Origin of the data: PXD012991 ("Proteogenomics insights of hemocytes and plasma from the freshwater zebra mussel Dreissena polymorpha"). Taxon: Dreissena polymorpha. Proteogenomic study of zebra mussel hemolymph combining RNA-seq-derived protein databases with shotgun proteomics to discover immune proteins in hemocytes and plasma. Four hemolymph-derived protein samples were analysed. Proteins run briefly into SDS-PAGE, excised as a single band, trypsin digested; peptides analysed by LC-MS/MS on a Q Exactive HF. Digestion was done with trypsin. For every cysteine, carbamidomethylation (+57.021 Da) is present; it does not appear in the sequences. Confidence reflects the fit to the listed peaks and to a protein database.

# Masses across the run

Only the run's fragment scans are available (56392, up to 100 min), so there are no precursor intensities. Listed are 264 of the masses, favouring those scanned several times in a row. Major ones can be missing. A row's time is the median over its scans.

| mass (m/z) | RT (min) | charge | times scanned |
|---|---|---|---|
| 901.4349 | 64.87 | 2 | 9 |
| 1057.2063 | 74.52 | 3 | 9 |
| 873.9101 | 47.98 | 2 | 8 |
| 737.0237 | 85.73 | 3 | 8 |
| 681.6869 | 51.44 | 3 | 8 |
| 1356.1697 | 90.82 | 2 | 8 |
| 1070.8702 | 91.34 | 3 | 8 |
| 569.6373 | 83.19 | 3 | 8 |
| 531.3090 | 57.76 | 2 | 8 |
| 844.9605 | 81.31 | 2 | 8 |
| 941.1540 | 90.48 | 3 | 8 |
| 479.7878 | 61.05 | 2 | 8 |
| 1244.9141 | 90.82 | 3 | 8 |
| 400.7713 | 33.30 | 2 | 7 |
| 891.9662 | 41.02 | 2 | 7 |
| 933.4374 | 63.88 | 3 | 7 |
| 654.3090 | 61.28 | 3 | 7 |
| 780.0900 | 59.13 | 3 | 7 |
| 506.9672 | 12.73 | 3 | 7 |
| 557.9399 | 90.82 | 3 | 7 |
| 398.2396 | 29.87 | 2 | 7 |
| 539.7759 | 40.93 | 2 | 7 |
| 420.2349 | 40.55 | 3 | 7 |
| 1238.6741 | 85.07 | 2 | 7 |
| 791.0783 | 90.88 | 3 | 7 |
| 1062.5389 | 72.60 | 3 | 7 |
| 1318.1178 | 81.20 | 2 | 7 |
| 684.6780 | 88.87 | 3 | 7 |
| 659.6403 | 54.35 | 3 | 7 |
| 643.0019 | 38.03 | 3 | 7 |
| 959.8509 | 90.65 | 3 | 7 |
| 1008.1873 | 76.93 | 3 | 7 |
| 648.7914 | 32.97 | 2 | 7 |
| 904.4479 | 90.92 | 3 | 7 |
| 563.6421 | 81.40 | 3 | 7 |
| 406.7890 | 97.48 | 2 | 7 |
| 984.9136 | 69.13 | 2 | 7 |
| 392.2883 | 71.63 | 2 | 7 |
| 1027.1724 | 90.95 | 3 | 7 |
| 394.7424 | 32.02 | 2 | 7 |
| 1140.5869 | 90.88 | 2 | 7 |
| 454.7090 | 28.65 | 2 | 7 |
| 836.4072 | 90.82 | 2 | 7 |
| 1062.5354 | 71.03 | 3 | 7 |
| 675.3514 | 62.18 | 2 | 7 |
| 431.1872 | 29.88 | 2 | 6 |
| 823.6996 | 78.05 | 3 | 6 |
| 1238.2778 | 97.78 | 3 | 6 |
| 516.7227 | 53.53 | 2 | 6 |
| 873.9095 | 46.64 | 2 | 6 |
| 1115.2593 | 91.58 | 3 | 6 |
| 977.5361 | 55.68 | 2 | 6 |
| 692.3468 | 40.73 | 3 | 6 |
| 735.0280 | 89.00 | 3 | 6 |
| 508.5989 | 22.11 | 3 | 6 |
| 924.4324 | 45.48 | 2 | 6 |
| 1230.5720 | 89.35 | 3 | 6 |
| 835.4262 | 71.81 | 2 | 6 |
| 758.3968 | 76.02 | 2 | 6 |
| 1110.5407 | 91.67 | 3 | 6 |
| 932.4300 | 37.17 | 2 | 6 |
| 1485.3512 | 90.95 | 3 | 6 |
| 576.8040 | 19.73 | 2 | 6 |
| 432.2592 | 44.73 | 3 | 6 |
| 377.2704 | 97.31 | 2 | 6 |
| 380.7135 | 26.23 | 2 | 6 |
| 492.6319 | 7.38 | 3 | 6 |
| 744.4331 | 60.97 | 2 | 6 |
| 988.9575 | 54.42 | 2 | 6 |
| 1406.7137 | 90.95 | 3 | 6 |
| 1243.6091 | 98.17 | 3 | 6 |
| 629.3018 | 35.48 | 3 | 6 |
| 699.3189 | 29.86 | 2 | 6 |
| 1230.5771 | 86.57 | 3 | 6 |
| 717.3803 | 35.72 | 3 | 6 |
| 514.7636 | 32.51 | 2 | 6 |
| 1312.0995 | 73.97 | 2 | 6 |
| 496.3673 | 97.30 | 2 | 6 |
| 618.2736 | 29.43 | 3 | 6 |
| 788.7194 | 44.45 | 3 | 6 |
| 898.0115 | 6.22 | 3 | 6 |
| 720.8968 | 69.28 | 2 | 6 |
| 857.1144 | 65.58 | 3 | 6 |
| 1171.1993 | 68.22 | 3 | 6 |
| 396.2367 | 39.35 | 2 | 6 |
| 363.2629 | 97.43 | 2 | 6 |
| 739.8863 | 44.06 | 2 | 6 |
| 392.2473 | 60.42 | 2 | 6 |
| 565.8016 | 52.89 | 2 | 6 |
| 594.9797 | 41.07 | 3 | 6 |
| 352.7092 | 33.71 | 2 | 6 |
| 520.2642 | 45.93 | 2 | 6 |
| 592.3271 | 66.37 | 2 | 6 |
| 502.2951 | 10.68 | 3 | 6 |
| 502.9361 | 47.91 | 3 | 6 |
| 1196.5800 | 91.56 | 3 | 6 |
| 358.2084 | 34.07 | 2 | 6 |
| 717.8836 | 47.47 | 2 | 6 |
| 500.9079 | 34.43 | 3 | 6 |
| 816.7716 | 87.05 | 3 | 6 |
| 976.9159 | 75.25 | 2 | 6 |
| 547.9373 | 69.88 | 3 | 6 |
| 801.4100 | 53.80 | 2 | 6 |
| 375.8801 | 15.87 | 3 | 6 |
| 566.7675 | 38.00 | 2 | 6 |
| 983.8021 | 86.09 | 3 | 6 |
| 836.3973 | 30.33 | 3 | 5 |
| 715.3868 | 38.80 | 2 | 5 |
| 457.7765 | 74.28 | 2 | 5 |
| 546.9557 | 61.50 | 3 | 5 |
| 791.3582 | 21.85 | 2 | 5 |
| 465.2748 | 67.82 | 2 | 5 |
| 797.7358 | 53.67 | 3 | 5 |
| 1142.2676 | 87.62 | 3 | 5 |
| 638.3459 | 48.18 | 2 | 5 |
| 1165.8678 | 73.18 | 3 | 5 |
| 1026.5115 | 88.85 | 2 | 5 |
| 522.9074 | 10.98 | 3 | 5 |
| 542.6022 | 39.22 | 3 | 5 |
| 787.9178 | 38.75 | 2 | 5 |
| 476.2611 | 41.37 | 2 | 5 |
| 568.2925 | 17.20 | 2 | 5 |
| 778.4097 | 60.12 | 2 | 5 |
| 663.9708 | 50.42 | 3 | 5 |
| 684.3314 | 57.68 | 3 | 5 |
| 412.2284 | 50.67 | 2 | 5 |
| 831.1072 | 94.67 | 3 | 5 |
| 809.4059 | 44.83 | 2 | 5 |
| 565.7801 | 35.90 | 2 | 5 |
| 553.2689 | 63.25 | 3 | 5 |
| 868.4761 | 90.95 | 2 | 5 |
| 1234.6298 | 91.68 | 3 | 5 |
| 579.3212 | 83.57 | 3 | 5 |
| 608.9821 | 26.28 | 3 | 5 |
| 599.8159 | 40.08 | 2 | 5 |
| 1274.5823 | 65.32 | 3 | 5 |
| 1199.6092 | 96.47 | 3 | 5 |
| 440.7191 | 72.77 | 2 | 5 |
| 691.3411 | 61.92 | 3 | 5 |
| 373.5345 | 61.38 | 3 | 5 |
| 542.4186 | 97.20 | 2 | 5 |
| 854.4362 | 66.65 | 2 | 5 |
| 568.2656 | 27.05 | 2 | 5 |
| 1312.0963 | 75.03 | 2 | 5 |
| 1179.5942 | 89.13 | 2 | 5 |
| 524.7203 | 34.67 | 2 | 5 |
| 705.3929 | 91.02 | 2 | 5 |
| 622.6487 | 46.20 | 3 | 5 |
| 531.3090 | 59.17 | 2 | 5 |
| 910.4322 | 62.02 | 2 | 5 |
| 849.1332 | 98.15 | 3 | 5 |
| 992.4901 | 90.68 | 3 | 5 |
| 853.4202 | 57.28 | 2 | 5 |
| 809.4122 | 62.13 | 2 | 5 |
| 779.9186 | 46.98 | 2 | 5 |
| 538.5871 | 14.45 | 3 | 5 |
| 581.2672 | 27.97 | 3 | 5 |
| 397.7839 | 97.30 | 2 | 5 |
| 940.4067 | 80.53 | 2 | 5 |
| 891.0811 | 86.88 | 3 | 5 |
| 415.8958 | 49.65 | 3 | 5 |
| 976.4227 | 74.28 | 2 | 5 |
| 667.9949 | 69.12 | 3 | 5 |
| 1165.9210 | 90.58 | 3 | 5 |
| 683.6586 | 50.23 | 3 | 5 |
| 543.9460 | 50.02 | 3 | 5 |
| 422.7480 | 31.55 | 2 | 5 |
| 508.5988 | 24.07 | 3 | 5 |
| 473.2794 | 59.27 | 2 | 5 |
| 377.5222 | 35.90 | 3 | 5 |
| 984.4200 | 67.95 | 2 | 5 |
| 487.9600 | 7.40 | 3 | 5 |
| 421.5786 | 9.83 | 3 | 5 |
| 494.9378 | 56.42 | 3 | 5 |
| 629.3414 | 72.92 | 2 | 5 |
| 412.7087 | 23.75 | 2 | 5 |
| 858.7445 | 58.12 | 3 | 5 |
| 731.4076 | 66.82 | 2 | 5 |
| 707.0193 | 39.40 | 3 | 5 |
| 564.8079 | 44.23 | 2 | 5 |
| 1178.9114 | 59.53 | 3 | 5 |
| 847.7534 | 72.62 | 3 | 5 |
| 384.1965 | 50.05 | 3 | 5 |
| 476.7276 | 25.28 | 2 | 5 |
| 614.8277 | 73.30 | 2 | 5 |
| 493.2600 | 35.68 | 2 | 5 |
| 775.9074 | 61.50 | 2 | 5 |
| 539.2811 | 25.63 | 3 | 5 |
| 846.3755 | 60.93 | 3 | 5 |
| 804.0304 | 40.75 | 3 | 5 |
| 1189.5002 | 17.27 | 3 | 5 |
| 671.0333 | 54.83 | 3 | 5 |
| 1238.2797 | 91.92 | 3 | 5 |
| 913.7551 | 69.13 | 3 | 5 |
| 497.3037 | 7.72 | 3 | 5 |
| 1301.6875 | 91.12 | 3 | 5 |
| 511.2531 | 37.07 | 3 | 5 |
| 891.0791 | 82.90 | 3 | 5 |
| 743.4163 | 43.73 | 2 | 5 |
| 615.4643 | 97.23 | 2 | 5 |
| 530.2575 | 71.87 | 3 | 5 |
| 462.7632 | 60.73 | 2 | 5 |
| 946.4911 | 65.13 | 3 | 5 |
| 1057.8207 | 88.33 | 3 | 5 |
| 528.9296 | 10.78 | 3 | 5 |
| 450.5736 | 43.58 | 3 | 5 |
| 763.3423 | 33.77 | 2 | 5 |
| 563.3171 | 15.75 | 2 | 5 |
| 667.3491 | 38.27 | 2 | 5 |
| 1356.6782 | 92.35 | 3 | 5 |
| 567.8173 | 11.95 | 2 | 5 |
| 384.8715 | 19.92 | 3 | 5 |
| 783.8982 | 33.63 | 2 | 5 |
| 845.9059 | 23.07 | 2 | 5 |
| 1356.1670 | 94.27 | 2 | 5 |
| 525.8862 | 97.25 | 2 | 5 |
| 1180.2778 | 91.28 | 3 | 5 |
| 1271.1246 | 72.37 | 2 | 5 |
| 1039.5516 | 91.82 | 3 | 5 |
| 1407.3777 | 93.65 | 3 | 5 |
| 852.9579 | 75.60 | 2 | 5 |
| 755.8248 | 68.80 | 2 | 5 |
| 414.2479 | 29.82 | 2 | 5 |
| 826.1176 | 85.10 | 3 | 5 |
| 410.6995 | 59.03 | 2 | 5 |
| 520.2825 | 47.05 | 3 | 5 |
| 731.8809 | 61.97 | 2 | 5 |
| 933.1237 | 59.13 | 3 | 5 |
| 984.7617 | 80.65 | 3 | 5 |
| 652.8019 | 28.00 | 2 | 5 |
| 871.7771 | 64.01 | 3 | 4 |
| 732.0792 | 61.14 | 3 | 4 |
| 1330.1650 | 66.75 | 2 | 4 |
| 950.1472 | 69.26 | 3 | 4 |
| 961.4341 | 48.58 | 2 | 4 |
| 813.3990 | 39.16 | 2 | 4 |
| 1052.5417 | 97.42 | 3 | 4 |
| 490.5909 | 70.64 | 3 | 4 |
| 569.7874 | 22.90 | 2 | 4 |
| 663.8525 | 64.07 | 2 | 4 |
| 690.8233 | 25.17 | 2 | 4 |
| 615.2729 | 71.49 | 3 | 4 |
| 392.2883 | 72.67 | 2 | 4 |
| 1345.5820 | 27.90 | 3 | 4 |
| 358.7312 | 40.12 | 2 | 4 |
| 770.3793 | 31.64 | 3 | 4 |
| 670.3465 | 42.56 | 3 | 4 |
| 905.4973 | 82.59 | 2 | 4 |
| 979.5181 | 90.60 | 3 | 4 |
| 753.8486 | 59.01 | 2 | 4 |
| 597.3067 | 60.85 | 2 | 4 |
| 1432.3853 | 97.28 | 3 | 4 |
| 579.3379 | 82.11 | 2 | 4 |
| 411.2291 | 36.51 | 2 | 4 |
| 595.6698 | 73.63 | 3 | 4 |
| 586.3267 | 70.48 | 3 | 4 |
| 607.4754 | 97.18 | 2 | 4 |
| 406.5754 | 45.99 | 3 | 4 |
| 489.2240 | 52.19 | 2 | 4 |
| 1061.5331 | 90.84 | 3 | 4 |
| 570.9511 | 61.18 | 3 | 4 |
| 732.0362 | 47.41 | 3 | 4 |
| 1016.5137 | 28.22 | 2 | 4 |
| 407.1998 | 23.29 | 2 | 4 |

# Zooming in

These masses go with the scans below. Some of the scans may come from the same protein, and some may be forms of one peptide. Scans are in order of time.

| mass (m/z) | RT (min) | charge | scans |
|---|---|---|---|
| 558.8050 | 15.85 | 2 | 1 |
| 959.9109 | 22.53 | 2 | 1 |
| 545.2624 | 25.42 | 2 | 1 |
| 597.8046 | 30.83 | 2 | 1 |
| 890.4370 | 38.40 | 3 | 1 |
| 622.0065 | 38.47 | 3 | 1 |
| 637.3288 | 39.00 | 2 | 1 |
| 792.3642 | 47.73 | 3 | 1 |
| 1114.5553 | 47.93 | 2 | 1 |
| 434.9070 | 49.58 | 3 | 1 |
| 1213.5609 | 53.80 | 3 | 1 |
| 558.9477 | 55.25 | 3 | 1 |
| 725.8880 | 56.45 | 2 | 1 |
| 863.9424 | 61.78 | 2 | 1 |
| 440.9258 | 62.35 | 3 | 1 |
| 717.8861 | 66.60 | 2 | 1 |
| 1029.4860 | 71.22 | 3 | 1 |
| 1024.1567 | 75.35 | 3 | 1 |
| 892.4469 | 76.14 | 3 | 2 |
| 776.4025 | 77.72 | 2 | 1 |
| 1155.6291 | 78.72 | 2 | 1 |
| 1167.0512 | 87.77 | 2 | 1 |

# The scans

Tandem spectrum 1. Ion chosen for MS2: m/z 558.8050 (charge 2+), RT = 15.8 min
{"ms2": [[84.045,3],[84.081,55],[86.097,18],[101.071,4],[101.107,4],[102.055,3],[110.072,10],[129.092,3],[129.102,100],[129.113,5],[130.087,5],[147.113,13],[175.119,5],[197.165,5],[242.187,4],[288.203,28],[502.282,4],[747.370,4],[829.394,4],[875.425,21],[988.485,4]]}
Putative peptide: KIQEQSDLR
Est. probability: 99%
Next best: none
Identified fragments: 175.12: y1 +R, 288.20: y2 +L, 747.37: y6, 875.43: y7 +Q, 242.19: b2 +KI, 829.39: b7, 101.11: a1, 84.05: imm. E-H2O, 84.08: imm. K-NH3, 86.10: imm. L/I, 101.07: imm. Q, 102.06: imm. E, 129.11: imm. R

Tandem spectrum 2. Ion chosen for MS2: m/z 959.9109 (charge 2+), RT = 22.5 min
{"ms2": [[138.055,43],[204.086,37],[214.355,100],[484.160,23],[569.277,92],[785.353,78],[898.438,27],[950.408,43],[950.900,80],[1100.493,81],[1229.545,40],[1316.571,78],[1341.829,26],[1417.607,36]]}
Putative peptide: QGAEDTSESDISEHEQR selected as M+1
Est. probability: 90%
Next best: none
Identified fragments: 569.28: y4, 785.35: y6 +SE, 898.44: y7 +I, 1100.49: y9 +SD, 1229.55: y10 +E, 1316.57: y11 +S, 1417.61: y12 +T, 484.16: b5-NH3, 950.41: prec-H2O++, 950.90: prec-NH3++

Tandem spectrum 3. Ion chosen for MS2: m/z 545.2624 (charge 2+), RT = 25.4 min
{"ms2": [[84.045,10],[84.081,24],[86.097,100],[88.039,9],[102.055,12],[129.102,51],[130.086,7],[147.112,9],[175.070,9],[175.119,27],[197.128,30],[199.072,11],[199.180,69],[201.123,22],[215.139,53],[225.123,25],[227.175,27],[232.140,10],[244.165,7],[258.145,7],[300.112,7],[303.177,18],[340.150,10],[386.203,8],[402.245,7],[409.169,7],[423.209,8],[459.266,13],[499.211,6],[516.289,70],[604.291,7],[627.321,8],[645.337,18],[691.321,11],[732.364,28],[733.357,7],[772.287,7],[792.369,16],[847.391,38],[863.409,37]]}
Putative peptide: ELDSEGGVAGR
Est. probability: 99%
Next best: none
Identified fragments: 175.12: y1 +R, 232.14: y2 +G, 303.18: y3 +A, 402.25: y4 +V, 459.27: y5 +G, 516.29: y6 +G, 645.34: y7 +E, 732.36: y8 +S, 847.39: y9 +D, 627.32: y7-H2O, 225.12: b2-H2O, 340.15: b3-H2O, 102.06: a1, 215.14: a2, 84.05: imm. E-H2O, 86.10: imm. L/I, 88.04: imm. D

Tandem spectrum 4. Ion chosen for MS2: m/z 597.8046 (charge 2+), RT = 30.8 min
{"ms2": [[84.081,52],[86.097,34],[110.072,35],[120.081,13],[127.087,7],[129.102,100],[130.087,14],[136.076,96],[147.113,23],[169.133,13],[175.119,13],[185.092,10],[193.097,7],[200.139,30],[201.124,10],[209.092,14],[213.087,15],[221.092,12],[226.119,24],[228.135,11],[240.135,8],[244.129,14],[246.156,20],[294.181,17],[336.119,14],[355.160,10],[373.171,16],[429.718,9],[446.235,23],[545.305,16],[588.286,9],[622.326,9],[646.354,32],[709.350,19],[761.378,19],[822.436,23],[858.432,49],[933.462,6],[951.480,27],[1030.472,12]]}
Putative peptide: DKELSAQEFK
Est. probability: 99%
Next best: none
Identified fragments: 147.11: y1 +K, 294.18: y2 +F, 622.33: y5 +AQE, 709.35: y6 +S, 822.44: y7 +L, 951.48: y8 +E, 244.13: b2 +DK, 373.17: b3 +E, 129.10: y1-H2O, 130.09: y1-NH3, 933.46: y8-H2O, 226.12: b2-H2O, 355.16: b3-H2O, 84.08: imm. K-NH3, 86.10: imm. L/I, 120.08: imm. F

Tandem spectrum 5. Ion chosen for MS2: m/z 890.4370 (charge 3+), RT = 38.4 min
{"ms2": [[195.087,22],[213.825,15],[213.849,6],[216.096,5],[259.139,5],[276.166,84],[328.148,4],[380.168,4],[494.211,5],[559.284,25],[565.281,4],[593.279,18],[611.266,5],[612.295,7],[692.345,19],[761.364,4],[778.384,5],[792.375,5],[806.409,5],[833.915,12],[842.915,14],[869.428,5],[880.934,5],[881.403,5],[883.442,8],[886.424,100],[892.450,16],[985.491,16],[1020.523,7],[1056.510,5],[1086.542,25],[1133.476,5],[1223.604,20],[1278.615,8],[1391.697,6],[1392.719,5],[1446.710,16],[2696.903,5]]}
Putative peptide: HGGGANVVSLQSGNPAHTVPTEPADTR
Est. probability: 99%
Next best: none
Identified fragments: 276.17: y2 +TR, 559.28: y5 +PAD, 886.42: y8 +PTE, 985.49: y9 +V, 1086.54: y10 +T, 1223.60: y11 +H, 612.30: y11++, 1391.70: y13 +PA, 195.09: b2 +HG, 380.17: b5 +GGA, 494.21: b6 +N, 593.28: b7 +V, 692.35: b8 +V, 892.45: b10 +SL, 1020.52: b11 +Q, 1278.62: b14 +SGN, 1446.71: b16 +PA, 792.38: b17++ +H, 842.92: b18++ +T, 259.14: y2-NH3, 761.36: b9-H2O, 833.92: b18-H2O++, 883.44: b19-H2O++, 565.28: a7, 216.10: QS internal, 328.15: PTE internal, 611.27: PTEPAD internal

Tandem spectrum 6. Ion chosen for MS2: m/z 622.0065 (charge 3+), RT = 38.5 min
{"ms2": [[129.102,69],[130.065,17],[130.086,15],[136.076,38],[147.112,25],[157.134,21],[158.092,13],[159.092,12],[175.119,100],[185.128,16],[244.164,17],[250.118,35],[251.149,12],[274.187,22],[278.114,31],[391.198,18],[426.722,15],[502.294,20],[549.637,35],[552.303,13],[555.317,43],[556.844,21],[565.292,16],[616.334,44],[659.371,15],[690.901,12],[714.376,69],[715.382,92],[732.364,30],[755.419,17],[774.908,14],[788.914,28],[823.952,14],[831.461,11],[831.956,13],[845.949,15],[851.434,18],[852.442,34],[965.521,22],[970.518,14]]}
Putative peptide: AEHERELALREELIR
Est. probability: 90%
Next best: none
Identified fragments: 175.12: y1 +R, 659.37: y5, 556.84: y9++, 555.32: y13+++, 732.36: b12++, 788.91: b13++ +L, 158.09: y1-NH3, 690.90: y11-NH3++, 755.42: y12-NH3++, 823.95: y13-NH3++, 616.33: prec-NH3+++

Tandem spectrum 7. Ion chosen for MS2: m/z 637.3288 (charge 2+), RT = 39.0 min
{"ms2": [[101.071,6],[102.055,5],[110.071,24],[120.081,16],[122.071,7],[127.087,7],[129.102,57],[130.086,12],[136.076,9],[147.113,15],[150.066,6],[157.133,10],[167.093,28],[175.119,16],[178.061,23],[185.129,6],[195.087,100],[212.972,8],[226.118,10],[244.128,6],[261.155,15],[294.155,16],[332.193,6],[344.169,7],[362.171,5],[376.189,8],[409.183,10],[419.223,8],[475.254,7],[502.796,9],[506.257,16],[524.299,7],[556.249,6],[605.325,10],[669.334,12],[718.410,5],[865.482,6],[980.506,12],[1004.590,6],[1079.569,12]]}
Putative peptide: GHVDFLVSSANK
Est. probability: 99%
Next best: none
Identified fragments: 147.11: y1 +K, 261.16: y2 +N, 332.19: y3 +A, 419.22: y4 +S, 506.26: y5 +S, 605.33: y6 +V, 718.41: y7 +L, 865.48: y8 +F, 980.51: y9 +D, 1079.57: y10 +V, 195.09: b2 +GH, 294.16: b3 +V, 409.18: b4 +D, 556.25: b5 +F, 669.33: b6 +L, 129.10: y1-H2O, 130.09: y1-NH3, 244.13: y2-NH3, 167.09: a2, 362.17: VDF internal, 376.19: DFL internal, 475.25: VDFL internal, 110.07: imm. H, 120.08: imm. F

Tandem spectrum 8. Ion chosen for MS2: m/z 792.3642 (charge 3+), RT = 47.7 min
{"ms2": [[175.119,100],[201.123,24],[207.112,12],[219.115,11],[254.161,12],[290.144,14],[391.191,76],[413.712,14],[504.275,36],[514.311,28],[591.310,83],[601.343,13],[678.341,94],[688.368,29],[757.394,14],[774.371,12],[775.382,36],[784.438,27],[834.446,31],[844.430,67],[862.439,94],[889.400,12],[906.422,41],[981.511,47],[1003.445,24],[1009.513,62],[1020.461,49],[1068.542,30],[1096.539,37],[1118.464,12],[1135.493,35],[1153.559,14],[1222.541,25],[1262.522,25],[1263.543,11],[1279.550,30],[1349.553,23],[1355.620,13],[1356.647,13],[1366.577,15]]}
Putative peptide: RPFLSSSSFSGSDNNNSSLTDR
Est. probability: 99%
Next best: none
Identified fragments: 175.12: y1 +R, 290.14: y2 +D, 391.19: y3 +T, 504.28: y4 +L, 591.31: y5 +S, 678.34: y6 +S, 906.42: y8 +NN, 1020.46: y9 +N, 1135.49: y10 +D, 1222.54: y11 +S, 1279.55: y12 +G, 1366.58: y13 +S, 254.16: b2 +RP, 514.31: b4 +FL, 601.34: b5 +S, 688.37: b6 +S, 862.44: b8 +SS, 1009.51: b9 +F, 1096.54: b10 +S, 1153.56: b11 +G, 1355.62: b13 +SD, 774.37: y7-H2O, 889.40: y8-NH3, 1003.45: y9-NH3, 1118.46: y10-NH3, 1262.52: y12-NH3, 1349.55: y13-NH3, 757.39: b7-H2O, 844.43: b8-H2O, 834.45: a8, 981.51: a9, 1068.54: a10, 201.12: LS internal

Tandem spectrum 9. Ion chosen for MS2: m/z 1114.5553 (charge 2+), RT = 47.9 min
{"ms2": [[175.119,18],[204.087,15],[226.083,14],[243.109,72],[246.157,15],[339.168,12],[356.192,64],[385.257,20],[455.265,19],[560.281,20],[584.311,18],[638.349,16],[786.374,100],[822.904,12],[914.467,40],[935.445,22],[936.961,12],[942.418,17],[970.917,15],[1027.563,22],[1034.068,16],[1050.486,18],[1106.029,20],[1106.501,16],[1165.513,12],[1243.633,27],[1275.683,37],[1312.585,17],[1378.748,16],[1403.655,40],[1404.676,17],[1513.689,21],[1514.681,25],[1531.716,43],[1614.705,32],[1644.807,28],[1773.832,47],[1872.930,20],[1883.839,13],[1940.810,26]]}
Putative peptide: NQLVELQCSEIKPEANEAR
Est. probability: 75%
Next best: none
Identified fragments: 175.12: y1 +R, 246.16: y2 +A, 560.28: y5 +ANE, 786.37: y7 +PE, 914.47: y8 +K, 1027.56: y9 +I, 1243.63: y11 +SE, 1403.66: y12 +C, 1531.72: y13 +Q, 1644.81: y14 +L, 822.90: y14++, 1773.83: y15 +E, 1872.93: y16 +V, 936.96: y16++, 243.11: b2 +NQ, 356.19: b3 +L, 455.27: b4 +V, 584.31: b5 +E, 1513.69: y13-H2O, 1514.68: y13-NH3, 226.08: b2-NH3, 339.17: b3-NH3, 1106.03: prec-NH3++

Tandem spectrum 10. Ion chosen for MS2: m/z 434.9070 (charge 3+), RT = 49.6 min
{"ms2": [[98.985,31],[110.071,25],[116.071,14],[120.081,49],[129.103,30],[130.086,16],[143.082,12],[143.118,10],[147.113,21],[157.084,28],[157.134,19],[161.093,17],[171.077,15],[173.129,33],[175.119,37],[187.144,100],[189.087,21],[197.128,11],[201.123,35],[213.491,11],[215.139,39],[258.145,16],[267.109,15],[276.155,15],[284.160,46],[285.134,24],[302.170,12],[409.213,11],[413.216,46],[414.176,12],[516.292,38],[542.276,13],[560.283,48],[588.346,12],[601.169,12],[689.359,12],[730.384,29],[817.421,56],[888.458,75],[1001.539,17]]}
Putative peptide: ISTLASGIFHEK
Est. probability: 99%
Next best: none
Identified fragments: 147.11: y1 +K, 276.16: y2 +E, 413.22: y3 +H, 560.28: y4 +F, 730.38: y6 +GI, 817.42: y7 +S, 409.21: y7++, 888.46: y8 +A, 1001.54: y9 +L, 201.12: b2 +IS, 302.17: b3 +T, 129.10: y1-H2O, 130.09: y1-NH3, 258.15: y2-H2O, 542.28: y4-H2O, 284.16: b3-H2O, 173.13: a2, 161.09: ST-CO internal, 171.08: ST-H2O internal, 187.14: TL-CO internal, 189.09: ST internal, 197.13: TL-H2O internal, 215.14: TL internal, 267.11: HE internal, 285.13: FH internal, 414.18: FHE internal, 110.07: imm. H, 120.08: imm. F

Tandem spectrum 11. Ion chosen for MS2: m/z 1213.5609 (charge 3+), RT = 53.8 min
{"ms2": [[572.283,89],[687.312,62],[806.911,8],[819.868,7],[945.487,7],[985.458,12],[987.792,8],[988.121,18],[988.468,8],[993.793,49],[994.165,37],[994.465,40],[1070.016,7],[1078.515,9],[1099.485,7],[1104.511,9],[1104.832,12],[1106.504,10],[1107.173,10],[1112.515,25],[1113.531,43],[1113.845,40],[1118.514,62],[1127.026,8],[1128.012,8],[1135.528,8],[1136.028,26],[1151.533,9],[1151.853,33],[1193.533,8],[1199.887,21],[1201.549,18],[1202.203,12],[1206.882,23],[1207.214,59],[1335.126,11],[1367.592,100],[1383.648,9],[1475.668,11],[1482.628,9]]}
Putative peptide: APDPYDSYPPPRPRPYERDPYAAYDDYYAR selected as M+2
Est. probability: 60%
Next best: none
Identified fragments: 572.28: y4, 687.31: y5 +D, 1367.59: y11, 1482.63: y12 +D, 819.87: y13++ +R, 1118.51: y27+++, 1135.53: b19++, 1475.67: b25++, 1127.03: b19-NH3++, 1206.88: prec-H2O+++, 1207.21: prec-NH3+++, 1136.03: b19++ 13C

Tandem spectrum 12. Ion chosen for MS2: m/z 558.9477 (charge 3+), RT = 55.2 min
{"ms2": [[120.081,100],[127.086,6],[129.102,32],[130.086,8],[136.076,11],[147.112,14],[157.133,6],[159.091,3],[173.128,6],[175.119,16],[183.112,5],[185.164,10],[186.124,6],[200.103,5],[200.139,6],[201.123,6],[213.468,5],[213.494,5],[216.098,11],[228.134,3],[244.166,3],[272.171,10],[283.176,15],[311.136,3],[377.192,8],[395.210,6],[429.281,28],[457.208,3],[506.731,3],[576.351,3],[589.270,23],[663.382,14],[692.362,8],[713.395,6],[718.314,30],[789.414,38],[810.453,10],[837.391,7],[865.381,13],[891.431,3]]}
Putative peptide: RYGPDEFFSFPGKK
Est. probability: 99%
Next best: none
Identified fragments: 147.11: y1 +K, 429.28: y4 +PGK, 576.35: y5 +F, 663.38: y6 +S, 810.45: y7 +F, 377.19: b3 +RYG, 589.27: b5 +PD, 718.31: b6 +E, 865.38: b7 +F, 506.73: b8++ +F, 129.10: y1-H2O, 130.09: y1-NH3, 837.39: a7, 186.12: GK internal, 283.18: PGK internal, 120.08: imm. F, 136.08: imm. Y

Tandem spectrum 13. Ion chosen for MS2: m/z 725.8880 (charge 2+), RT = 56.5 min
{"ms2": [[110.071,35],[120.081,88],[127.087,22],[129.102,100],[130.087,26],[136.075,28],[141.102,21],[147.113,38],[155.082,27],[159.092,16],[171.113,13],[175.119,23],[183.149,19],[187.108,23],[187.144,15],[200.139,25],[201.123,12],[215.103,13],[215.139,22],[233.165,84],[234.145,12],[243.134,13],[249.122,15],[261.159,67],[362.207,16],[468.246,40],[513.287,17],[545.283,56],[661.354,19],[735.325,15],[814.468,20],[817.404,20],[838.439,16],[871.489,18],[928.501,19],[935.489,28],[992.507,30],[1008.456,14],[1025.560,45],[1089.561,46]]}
Putative peptide: LFTPGPLGTSM(ox)SVK
Est. probability: 90%
Next best: none
Identified fragments: 147.11: y1 +K, 838.44: y8, 935.49: y9 +P, 468.25: y9++, 992.51: y10 +G, 1089.56: y11 +P, 545.28: y11++, 261.16: b2 +LF, 362.21: b3 +T, 129.10: y1-H2O, 130.09: y1-NH3, 661.35: y7-CH4SO, 871.49: y9-CH4SO, 1025.56: y11-CH4SO, 513.29: y11-CH4SO++, 233.17: a2, 127.09: PG-CO internal, 155.08: PG internal, 171.11: LG internal, 187.11: SV internal, 249.12: FT internal, 120.08: imm. F

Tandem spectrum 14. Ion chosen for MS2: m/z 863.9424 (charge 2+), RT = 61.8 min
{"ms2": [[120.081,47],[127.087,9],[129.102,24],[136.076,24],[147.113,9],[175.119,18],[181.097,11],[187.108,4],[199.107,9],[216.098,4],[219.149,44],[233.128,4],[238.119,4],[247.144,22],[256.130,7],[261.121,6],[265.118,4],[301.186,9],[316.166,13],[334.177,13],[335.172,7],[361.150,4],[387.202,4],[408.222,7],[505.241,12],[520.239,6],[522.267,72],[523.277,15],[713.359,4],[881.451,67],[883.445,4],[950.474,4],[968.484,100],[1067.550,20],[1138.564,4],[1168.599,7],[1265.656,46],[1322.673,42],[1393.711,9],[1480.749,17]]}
Putative peptide: FVSAGPTVSPYVPYSR
Est. probability: 99%
Next best: none
Identified fragments: 175.12: y1 +R, 522.27: y4 +PYS, 881.45: y7 +PYV, 968.48: y8 +S, 1067.55: y9 +V, 1168.60: y10 +T, 1265.66: y11 +P, 1322.67: y12 +G, 1393.71: y13 +A, 1480.75: y14 +S, 247.14: b2 +FV, 334.18: b3 +S, 505.24: y4-NH3, 950.47: y8-H2O, 316.17: b3-H2O, 387.20: b4-H2O, 219.15: a2, 181.10: PT-H2O internal, 187.11: VS internal, 199.11: PT internal, 216.10: SAG internal, 238.12: GPT-H2O internal, 256.13: GPT internal, 120.08: imm. F, 136.08: imm. Y

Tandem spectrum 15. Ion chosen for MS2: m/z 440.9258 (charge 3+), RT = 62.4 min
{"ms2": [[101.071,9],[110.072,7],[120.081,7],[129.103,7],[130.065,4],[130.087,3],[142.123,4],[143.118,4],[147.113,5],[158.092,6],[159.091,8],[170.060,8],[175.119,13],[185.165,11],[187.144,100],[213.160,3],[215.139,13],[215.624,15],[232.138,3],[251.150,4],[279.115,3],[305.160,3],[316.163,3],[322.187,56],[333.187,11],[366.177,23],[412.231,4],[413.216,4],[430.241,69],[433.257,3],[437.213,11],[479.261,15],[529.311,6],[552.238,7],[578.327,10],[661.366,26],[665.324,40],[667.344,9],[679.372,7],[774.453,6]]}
Putative peptide: DLHIVTIVPTGR
Est. probability: 99%
Next best: none
Identified fragments: 175.12: y1 +R, 232.14: y2 +G, 333.19: y3 +T, 430.24: y4 +P, 215.62: y4++, 529.31: y5 +V, 366.18: b3 +DLH, 479.26: b4 +I, 578.33: b5 +V, 679.37: b6 +T, 158.09: y1-NH3, 316.16: y3-NH3, 412.23: y4-H2O, 413.22: y4-NH3, 661.37: b6-H2O, 774.45: b7-H2O, 185.17: IV-CO internal, 187.14: TI-CO internal, 213.16: IV internal, 215.14: TI internal, 251.15: LH internal, 110.07: imm. H

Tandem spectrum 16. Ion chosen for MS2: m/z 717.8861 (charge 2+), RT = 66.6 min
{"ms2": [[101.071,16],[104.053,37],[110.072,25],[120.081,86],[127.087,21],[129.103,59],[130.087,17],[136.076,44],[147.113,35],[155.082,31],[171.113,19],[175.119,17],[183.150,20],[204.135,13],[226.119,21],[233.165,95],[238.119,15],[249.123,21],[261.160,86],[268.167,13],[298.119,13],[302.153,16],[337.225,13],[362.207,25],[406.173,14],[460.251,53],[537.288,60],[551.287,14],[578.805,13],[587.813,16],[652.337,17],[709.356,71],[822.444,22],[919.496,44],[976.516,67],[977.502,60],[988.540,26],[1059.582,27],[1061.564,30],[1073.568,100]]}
Compared with scan 13, this peptide measures about 16.00 Da lighter. The peaks in common include scan 13's b2, b3 and y1. Shifted by that mass, divided by the ion's charge: that scan's y8 to 822.44, y9 to 919.50, y9++ to 460.25, y10 to 976.52, y11 to 1073.57.
Putative peptide: LFTPGPLGTSMSVK
Est. probability: 99%
Next best: none
Identified fragments: 147.11: y1 +K, 551.29: y5, 652.34: y6 +T, 709.36: y7 +G, 822.44: y8 +L, 919.50: y9 +P, 460.25: y9++, 976.52: y10 +G, 1073.57: y11 +P, 537.29: y11++, 587.81: y12++ +T, 261.16: b2 +LF, 362.21: b3 +T, 129.10: y1-H2O, 130.09: y1-NH3, 578.81: y12-H2O++, 233.17: a2, 127.09: PG-CO internal, 155.08: PG internal, 171.11: LG internal, 249.12: FT internal, 268.17: GPL internal, 104.05: imm. M, 120.08: imm. F

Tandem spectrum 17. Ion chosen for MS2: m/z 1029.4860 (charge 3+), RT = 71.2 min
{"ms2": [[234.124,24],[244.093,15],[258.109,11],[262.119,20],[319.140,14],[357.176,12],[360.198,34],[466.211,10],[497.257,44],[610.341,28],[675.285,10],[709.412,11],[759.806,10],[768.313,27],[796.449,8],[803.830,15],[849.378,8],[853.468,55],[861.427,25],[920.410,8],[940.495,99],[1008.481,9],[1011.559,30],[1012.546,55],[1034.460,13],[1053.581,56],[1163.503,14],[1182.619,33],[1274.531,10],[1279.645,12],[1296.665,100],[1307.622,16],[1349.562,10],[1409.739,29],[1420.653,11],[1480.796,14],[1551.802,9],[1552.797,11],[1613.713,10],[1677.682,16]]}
Putative peptide: NFGFVHM(ox)ANEGEADAAINELSGSVIHGQR
Est. probability: 99%
Next best: none
Identified fragments: 360.20: y3 +GQR, 497.26: y4 +H, 610.34: y5 +I, 709.41: y6 +V, 796.45: y7 +S, 853.47: y8 +G, 940.50: y9 +S, 1053.58: y10 +L, 1182.62: y11 +E, 1296.67: y12 +N, 1409.74: y13 +I, 1480.80: y14 +A, 1551.80: y15 +A, 262.12: b2 +NF, 319.14: b3 +G, 466.21: b4 +F, 849.38: b7 +VHM(ox), 920.41: b8 +A, 1034.46: b9 +N, 1163.50: b10 +E, 1349.56: b12 +GE, 675.29: b12++, 768.31: b14++ +AD, 803.83: b15++ +A, 1677.68: b16 +A, 1279.65: y12-NH3, 759.81: b14-NH3++, 234.12: a2, 244.09: NE internal, 258.11: GEA internal, 357.18: INE internal, 1552.80: y15 13C

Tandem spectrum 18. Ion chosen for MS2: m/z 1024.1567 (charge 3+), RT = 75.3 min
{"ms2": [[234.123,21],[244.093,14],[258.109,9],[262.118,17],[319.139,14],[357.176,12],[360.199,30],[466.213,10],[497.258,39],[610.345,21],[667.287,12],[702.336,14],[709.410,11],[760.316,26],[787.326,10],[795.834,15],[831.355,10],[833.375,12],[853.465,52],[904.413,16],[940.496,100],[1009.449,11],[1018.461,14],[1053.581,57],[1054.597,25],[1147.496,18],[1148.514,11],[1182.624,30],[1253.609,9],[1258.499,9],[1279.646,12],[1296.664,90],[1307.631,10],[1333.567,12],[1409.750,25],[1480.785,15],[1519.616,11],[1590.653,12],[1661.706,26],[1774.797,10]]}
Compared with scan 17, the neutral mass is about 15.99 Da lighter. Shared peaks include that scan's y6, y8, y9, y10, y11, y12, y13 and y14. Moved by the same mass: scan 17's b7 to 833.38, b8 to 904.41, b9 to 1018.46, b10 to 1147.50, b12 to 1333.57.
Putative peptide: NFGFVHMANEGEADAAINELSGSVIHGQR
Est. probability: 99%
Next best: none
Identified fragments: 360.20: y3 +GQR, 497.26: y4 +H, 610.35: y5 +I, 709.41: y6 +V, 853.47: y8 +GS, 940.50: y9 +S, 1053.58: y10 +L, 1182.62: y11 +E, 1296.66: y12 +N, 1409.75: y13 +I, 1480.79: y14 +A, 262.12: b2 +NF, 319.14: b3 +G, 466.21: b4 +F, 702.34: b6 +VH, 833.38: b7 +M, 904.41: b8 +A, 1018.46: b9 +N, 1147.50: b10 +E, 1333.57: b12 +GE, 667.29: b12++, 1519.62: b14 +AD, 760.32: b14++, 1590.65: b15 +A, 795.83: b15++, 1661.71: b16 +A, 831.36: b16++, 1774.80: b17 +I, 1009.45: b19++ +NE, 1279.65: y12-NH3, 787.33: b15-NH3++, 234.12: a2, 244.09: NE internal, 258.11: GEA internal, 357.18: INE internal

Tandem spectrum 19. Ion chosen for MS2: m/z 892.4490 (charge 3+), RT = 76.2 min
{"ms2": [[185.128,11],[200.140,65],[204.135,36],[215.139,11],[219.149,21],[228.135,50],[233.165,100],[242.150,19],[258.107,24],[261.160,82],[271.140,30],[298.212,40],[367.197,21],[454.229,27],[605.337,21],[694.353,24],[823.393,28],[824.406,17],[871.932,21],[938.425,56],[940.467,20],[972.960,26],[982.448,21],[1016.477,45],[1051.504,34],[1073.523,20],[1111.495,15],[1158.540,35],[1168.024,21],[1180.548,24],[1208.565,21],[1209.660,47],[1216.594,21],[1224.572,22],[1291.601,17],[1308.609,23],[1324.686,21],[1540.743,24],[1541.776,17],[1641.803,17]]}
Putative peptide: IFVGNLSSDTTSEDIRPLFESYGK
Est. probability: 99%
Next best: none
Identified fragments: 204.14: y2 +GK, 367.20: y3 +Y, 454.23: y4 +S, 940.47: y8, 1209.66: y10 +IR, 605.34: y10++, 1324.69: y11 +D, 1540.74: y13 +SE, 1641.80: y14 +T, 871.93: y15++ +T, 972.96: y17++ +SD, 1016.48: y18++ +S, 1158.54: y21++ +GNL, 261.16: b2 +IF, 233.17: a2, 200.14: NL-CO internal, 228.14: NL internal, 271.14: VGN internal

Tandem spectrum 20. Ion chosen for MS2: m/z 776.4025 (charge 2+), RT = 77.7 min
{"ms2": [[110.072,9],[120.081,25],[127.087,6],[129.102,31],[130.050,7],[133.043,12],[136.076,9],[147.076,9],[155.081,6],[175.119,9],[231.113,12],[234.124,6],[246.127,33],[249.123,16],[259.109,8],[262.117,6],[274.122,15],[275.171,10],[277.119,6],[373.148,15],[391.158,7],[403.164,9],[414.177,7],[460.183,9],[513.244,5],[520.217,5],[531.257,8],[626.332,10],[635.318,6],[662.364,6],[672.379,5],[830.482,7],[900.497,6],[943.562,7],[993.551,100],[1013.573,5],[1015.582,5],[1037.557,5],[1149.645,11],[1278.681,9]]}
Putative peptide: CLEGVPGFAYVIAR
Est. probability: 90%
Next best: none
Identified fragments: 175.12: y1 +R, 993.55: y9, 1149.65: y11 +GV, 1278.68: y12 +E, 274.12: b2 +CL, 403.16: b3 +E, 460.18: b4 +G, 133.04: a1, 246.13: a2, 127.09: PG-CO internal, 155.08: PG internal, 635.32: PGFAYV internal, 120.08: imm. F, 136.08: imm. Y

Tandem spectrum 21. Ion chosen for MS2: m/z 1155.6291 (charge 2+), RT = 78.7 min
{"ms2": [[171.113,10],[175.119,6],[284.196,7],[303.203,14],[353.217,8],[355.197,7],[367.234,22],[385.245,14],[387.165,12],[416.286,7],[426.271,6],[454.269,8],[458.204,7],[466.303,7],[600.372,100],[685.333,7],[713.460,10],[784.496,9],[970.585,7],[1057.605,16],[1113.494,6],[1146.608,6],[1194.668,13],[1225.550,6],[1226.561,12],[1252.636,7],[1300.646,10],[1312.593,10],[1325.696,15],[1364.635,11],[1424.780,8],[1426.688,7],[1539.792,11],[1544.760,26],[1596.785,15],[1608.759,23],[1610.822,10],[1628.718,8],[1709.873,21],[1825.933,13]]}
Putative peptide: no confident match

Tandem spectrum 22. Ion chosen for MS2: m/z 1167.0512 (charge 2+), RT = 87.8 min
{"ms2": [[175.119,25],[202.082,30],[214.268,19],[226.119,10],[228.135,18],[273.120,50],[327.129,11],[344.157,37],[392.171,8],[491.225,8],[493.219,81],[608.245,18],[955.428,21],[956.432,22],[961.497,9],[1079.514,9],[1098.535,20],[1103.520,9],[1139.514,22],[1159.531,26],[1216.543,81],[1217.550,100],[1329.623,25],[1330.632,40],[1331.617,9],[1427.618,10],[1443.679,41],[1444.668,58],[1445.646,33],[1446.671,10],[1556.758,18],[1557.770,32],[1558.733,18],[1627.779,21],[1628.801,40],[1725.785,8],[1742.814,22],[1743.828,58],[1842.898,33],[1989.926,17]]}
Putative peptide: NSAAFVDALNLGGFSFLDTGCR selected as M+1
Est. probability: 20%
Next best: NSAAFVDALN(deam)LGGFSFLDTGCR (confidence 20%)
The 1 Da shift has two readings: isotope or deamidation.
Identified fragments, taking the likeliest candidate: 175.12: y1 +R, 392.17: y3 +GC, 493.22: y4 +T, 608.25: y5 +D, 955.43: y8 +SFL, 1159.53: y10 +GF, 1216.54: y11 +G, 1329.62: y12 +L, 1443.68: y13 +N, 1556.76: y14 +L, 1627.78: y15 +A, 1742.81: y16 +D, 202.08: b2 +NS, 273.12: b3 +A, 344.16: b4 +A, 491.23: b5 +F, 1725.79: y16-NH3, 327.13: b4-NH3, 228.14: LN internal, 956.43: y8 13C, 1217.55: y11 13C, 1330.63: y12 13C, 1557.77: y14 13C, 1743.83: y16 13C

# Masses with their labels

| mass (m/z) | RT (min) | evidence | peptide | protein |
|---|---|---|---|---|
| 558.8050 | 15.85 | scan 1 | KIQEQSDLR | EIF3j (A0A9D4QR47) |
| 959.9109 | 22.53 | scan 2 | QGAEDTSESDISEHEQR selected as M+1 | Uncharacterized protein (A0A9D4N2H6) |
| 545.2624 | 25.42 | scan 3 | ELDSEGGVAGR | Alanine--glyoxylate aminotransferase (A0A9D4KY91) |
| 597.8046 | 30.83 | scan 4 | DKELSAQEFK | arginine--tRNA ligase (A0A9D4QKG4) |
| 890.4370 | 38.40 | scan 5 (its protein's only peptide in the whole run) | HGGGANVVSLQSGNPAHTVPTEPADTR | Uncharacterized protein (A0A9D4K4T5) (rests on one peptide) |
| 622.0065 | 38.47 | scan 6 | AEHERELALREELIR | Uncharacterized protein (A0A9D4LFZ0) |
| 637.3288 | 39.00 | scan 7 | GHVDFLVSSANK | Alanine--glyoxylate aminotransferase (A0A9D4KY91) |
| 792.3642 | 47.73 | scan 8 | RPFLSSSSFSGSDNNNSSLTDR | Protein phosphatase 1 regulatory subunit 12B (A0A9D4DCT4) |
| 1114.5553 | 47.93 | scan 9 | NQLVELQCSEIKPEANEAR (uncertain) | - |
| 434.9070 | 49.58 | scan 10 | ISTLASGIFHEK | EIF3j (A0A9D4QR47) |
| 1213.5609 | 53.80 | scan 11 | APDPYDSYPPPRPRPYERDPYAAYDDYYAR selected as M+2 (uncertain) | RRM domain-containing protein (A0A9D4LIW2), if the peptide is right |
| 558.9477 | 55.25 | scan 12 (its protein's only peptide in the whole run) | RYGPDEFFSFPGKK | Neurobeachin (A0A9D4IQR6) (rests on one peptide) |
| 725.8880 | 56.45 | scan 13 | LFTPGPLGTSM(ox)SVK | Alanine--glyoxylate aminotransferase (A0A9D4KY91) |
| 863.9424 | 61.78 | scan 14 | FVSAGPTVSPYVPYSR | Protein phosphatase 1 regulatory subunit 12B (A0A9D4DCT4) |
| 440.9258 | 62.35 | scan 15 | DLHIVTIVPTGR | Protein phosphatase 1 regulatory subunit 12B (A0A9D4DCT4) |
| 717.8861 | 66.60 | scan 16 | LFTPGPLGTSMSVK | Alanine--glyoxylate aminotransferase (A0A9D4KY91) |
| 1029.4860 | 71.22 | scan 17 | NFGFVHM(ox)ANEGEADAAINELSGSVIHGQR | RRM domain-containing protein (A0A9D4LIW2) |
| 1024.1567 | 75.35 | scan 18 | NFGFVHMANEGEADAAINELSGSVIHGQR | RRM domain-containing protein (A0A9D4LIW2) |
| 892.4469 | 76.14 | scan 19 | IFVGNLSSDTTSEDIRPLFESYGK | RRM domain-containing protein (A0A9D4LIW2) |
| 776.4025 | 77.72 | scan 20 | CLEGVPGFAYVIAR | Alanine--glyoxylate aminotransferase (A0A9D4KY91) |
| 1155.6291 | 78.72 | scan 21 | not assigned | - |
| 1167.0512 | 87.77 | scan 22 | NSAAFVDALNLGGFSFLDTGCR selected as M+1 (only a guess) | Uncharacterized protein (A0A9D4N2H6), if the peptide is right |

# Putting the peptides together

- Scans 1 and 10: 2 peptides of EIF3j (DPMN_113577, A0A9D4QR47). These scans cover residues 106-114 and 181-192 of its 240 residues.
- Scans 3, 7, 13, 16 and 20: 4 peptides of Alanine--glyoxylate aminotransferase (DPMN_090540, A0A9D4KY91). These scans cover residues 41-54, 219-244 and 293-303 of its 408 residues.
- Scans 8, 14 and 15: 3 peptides of Protein phosphatase 1 regulatory subunit 12B (DPMN_180889, A0A9D4DCT4). These scans cover residues 304-315, 636-657 and 670-685 of its 1030 residues.
- Scans 17, 18 and 19: 2 peptides of RRM domain-containing protein (DPMN_101506, A0A9D4LIW2). These scans cover residues 5-28 and 37-65 of its 337 residues. Scan 11 may belong here too.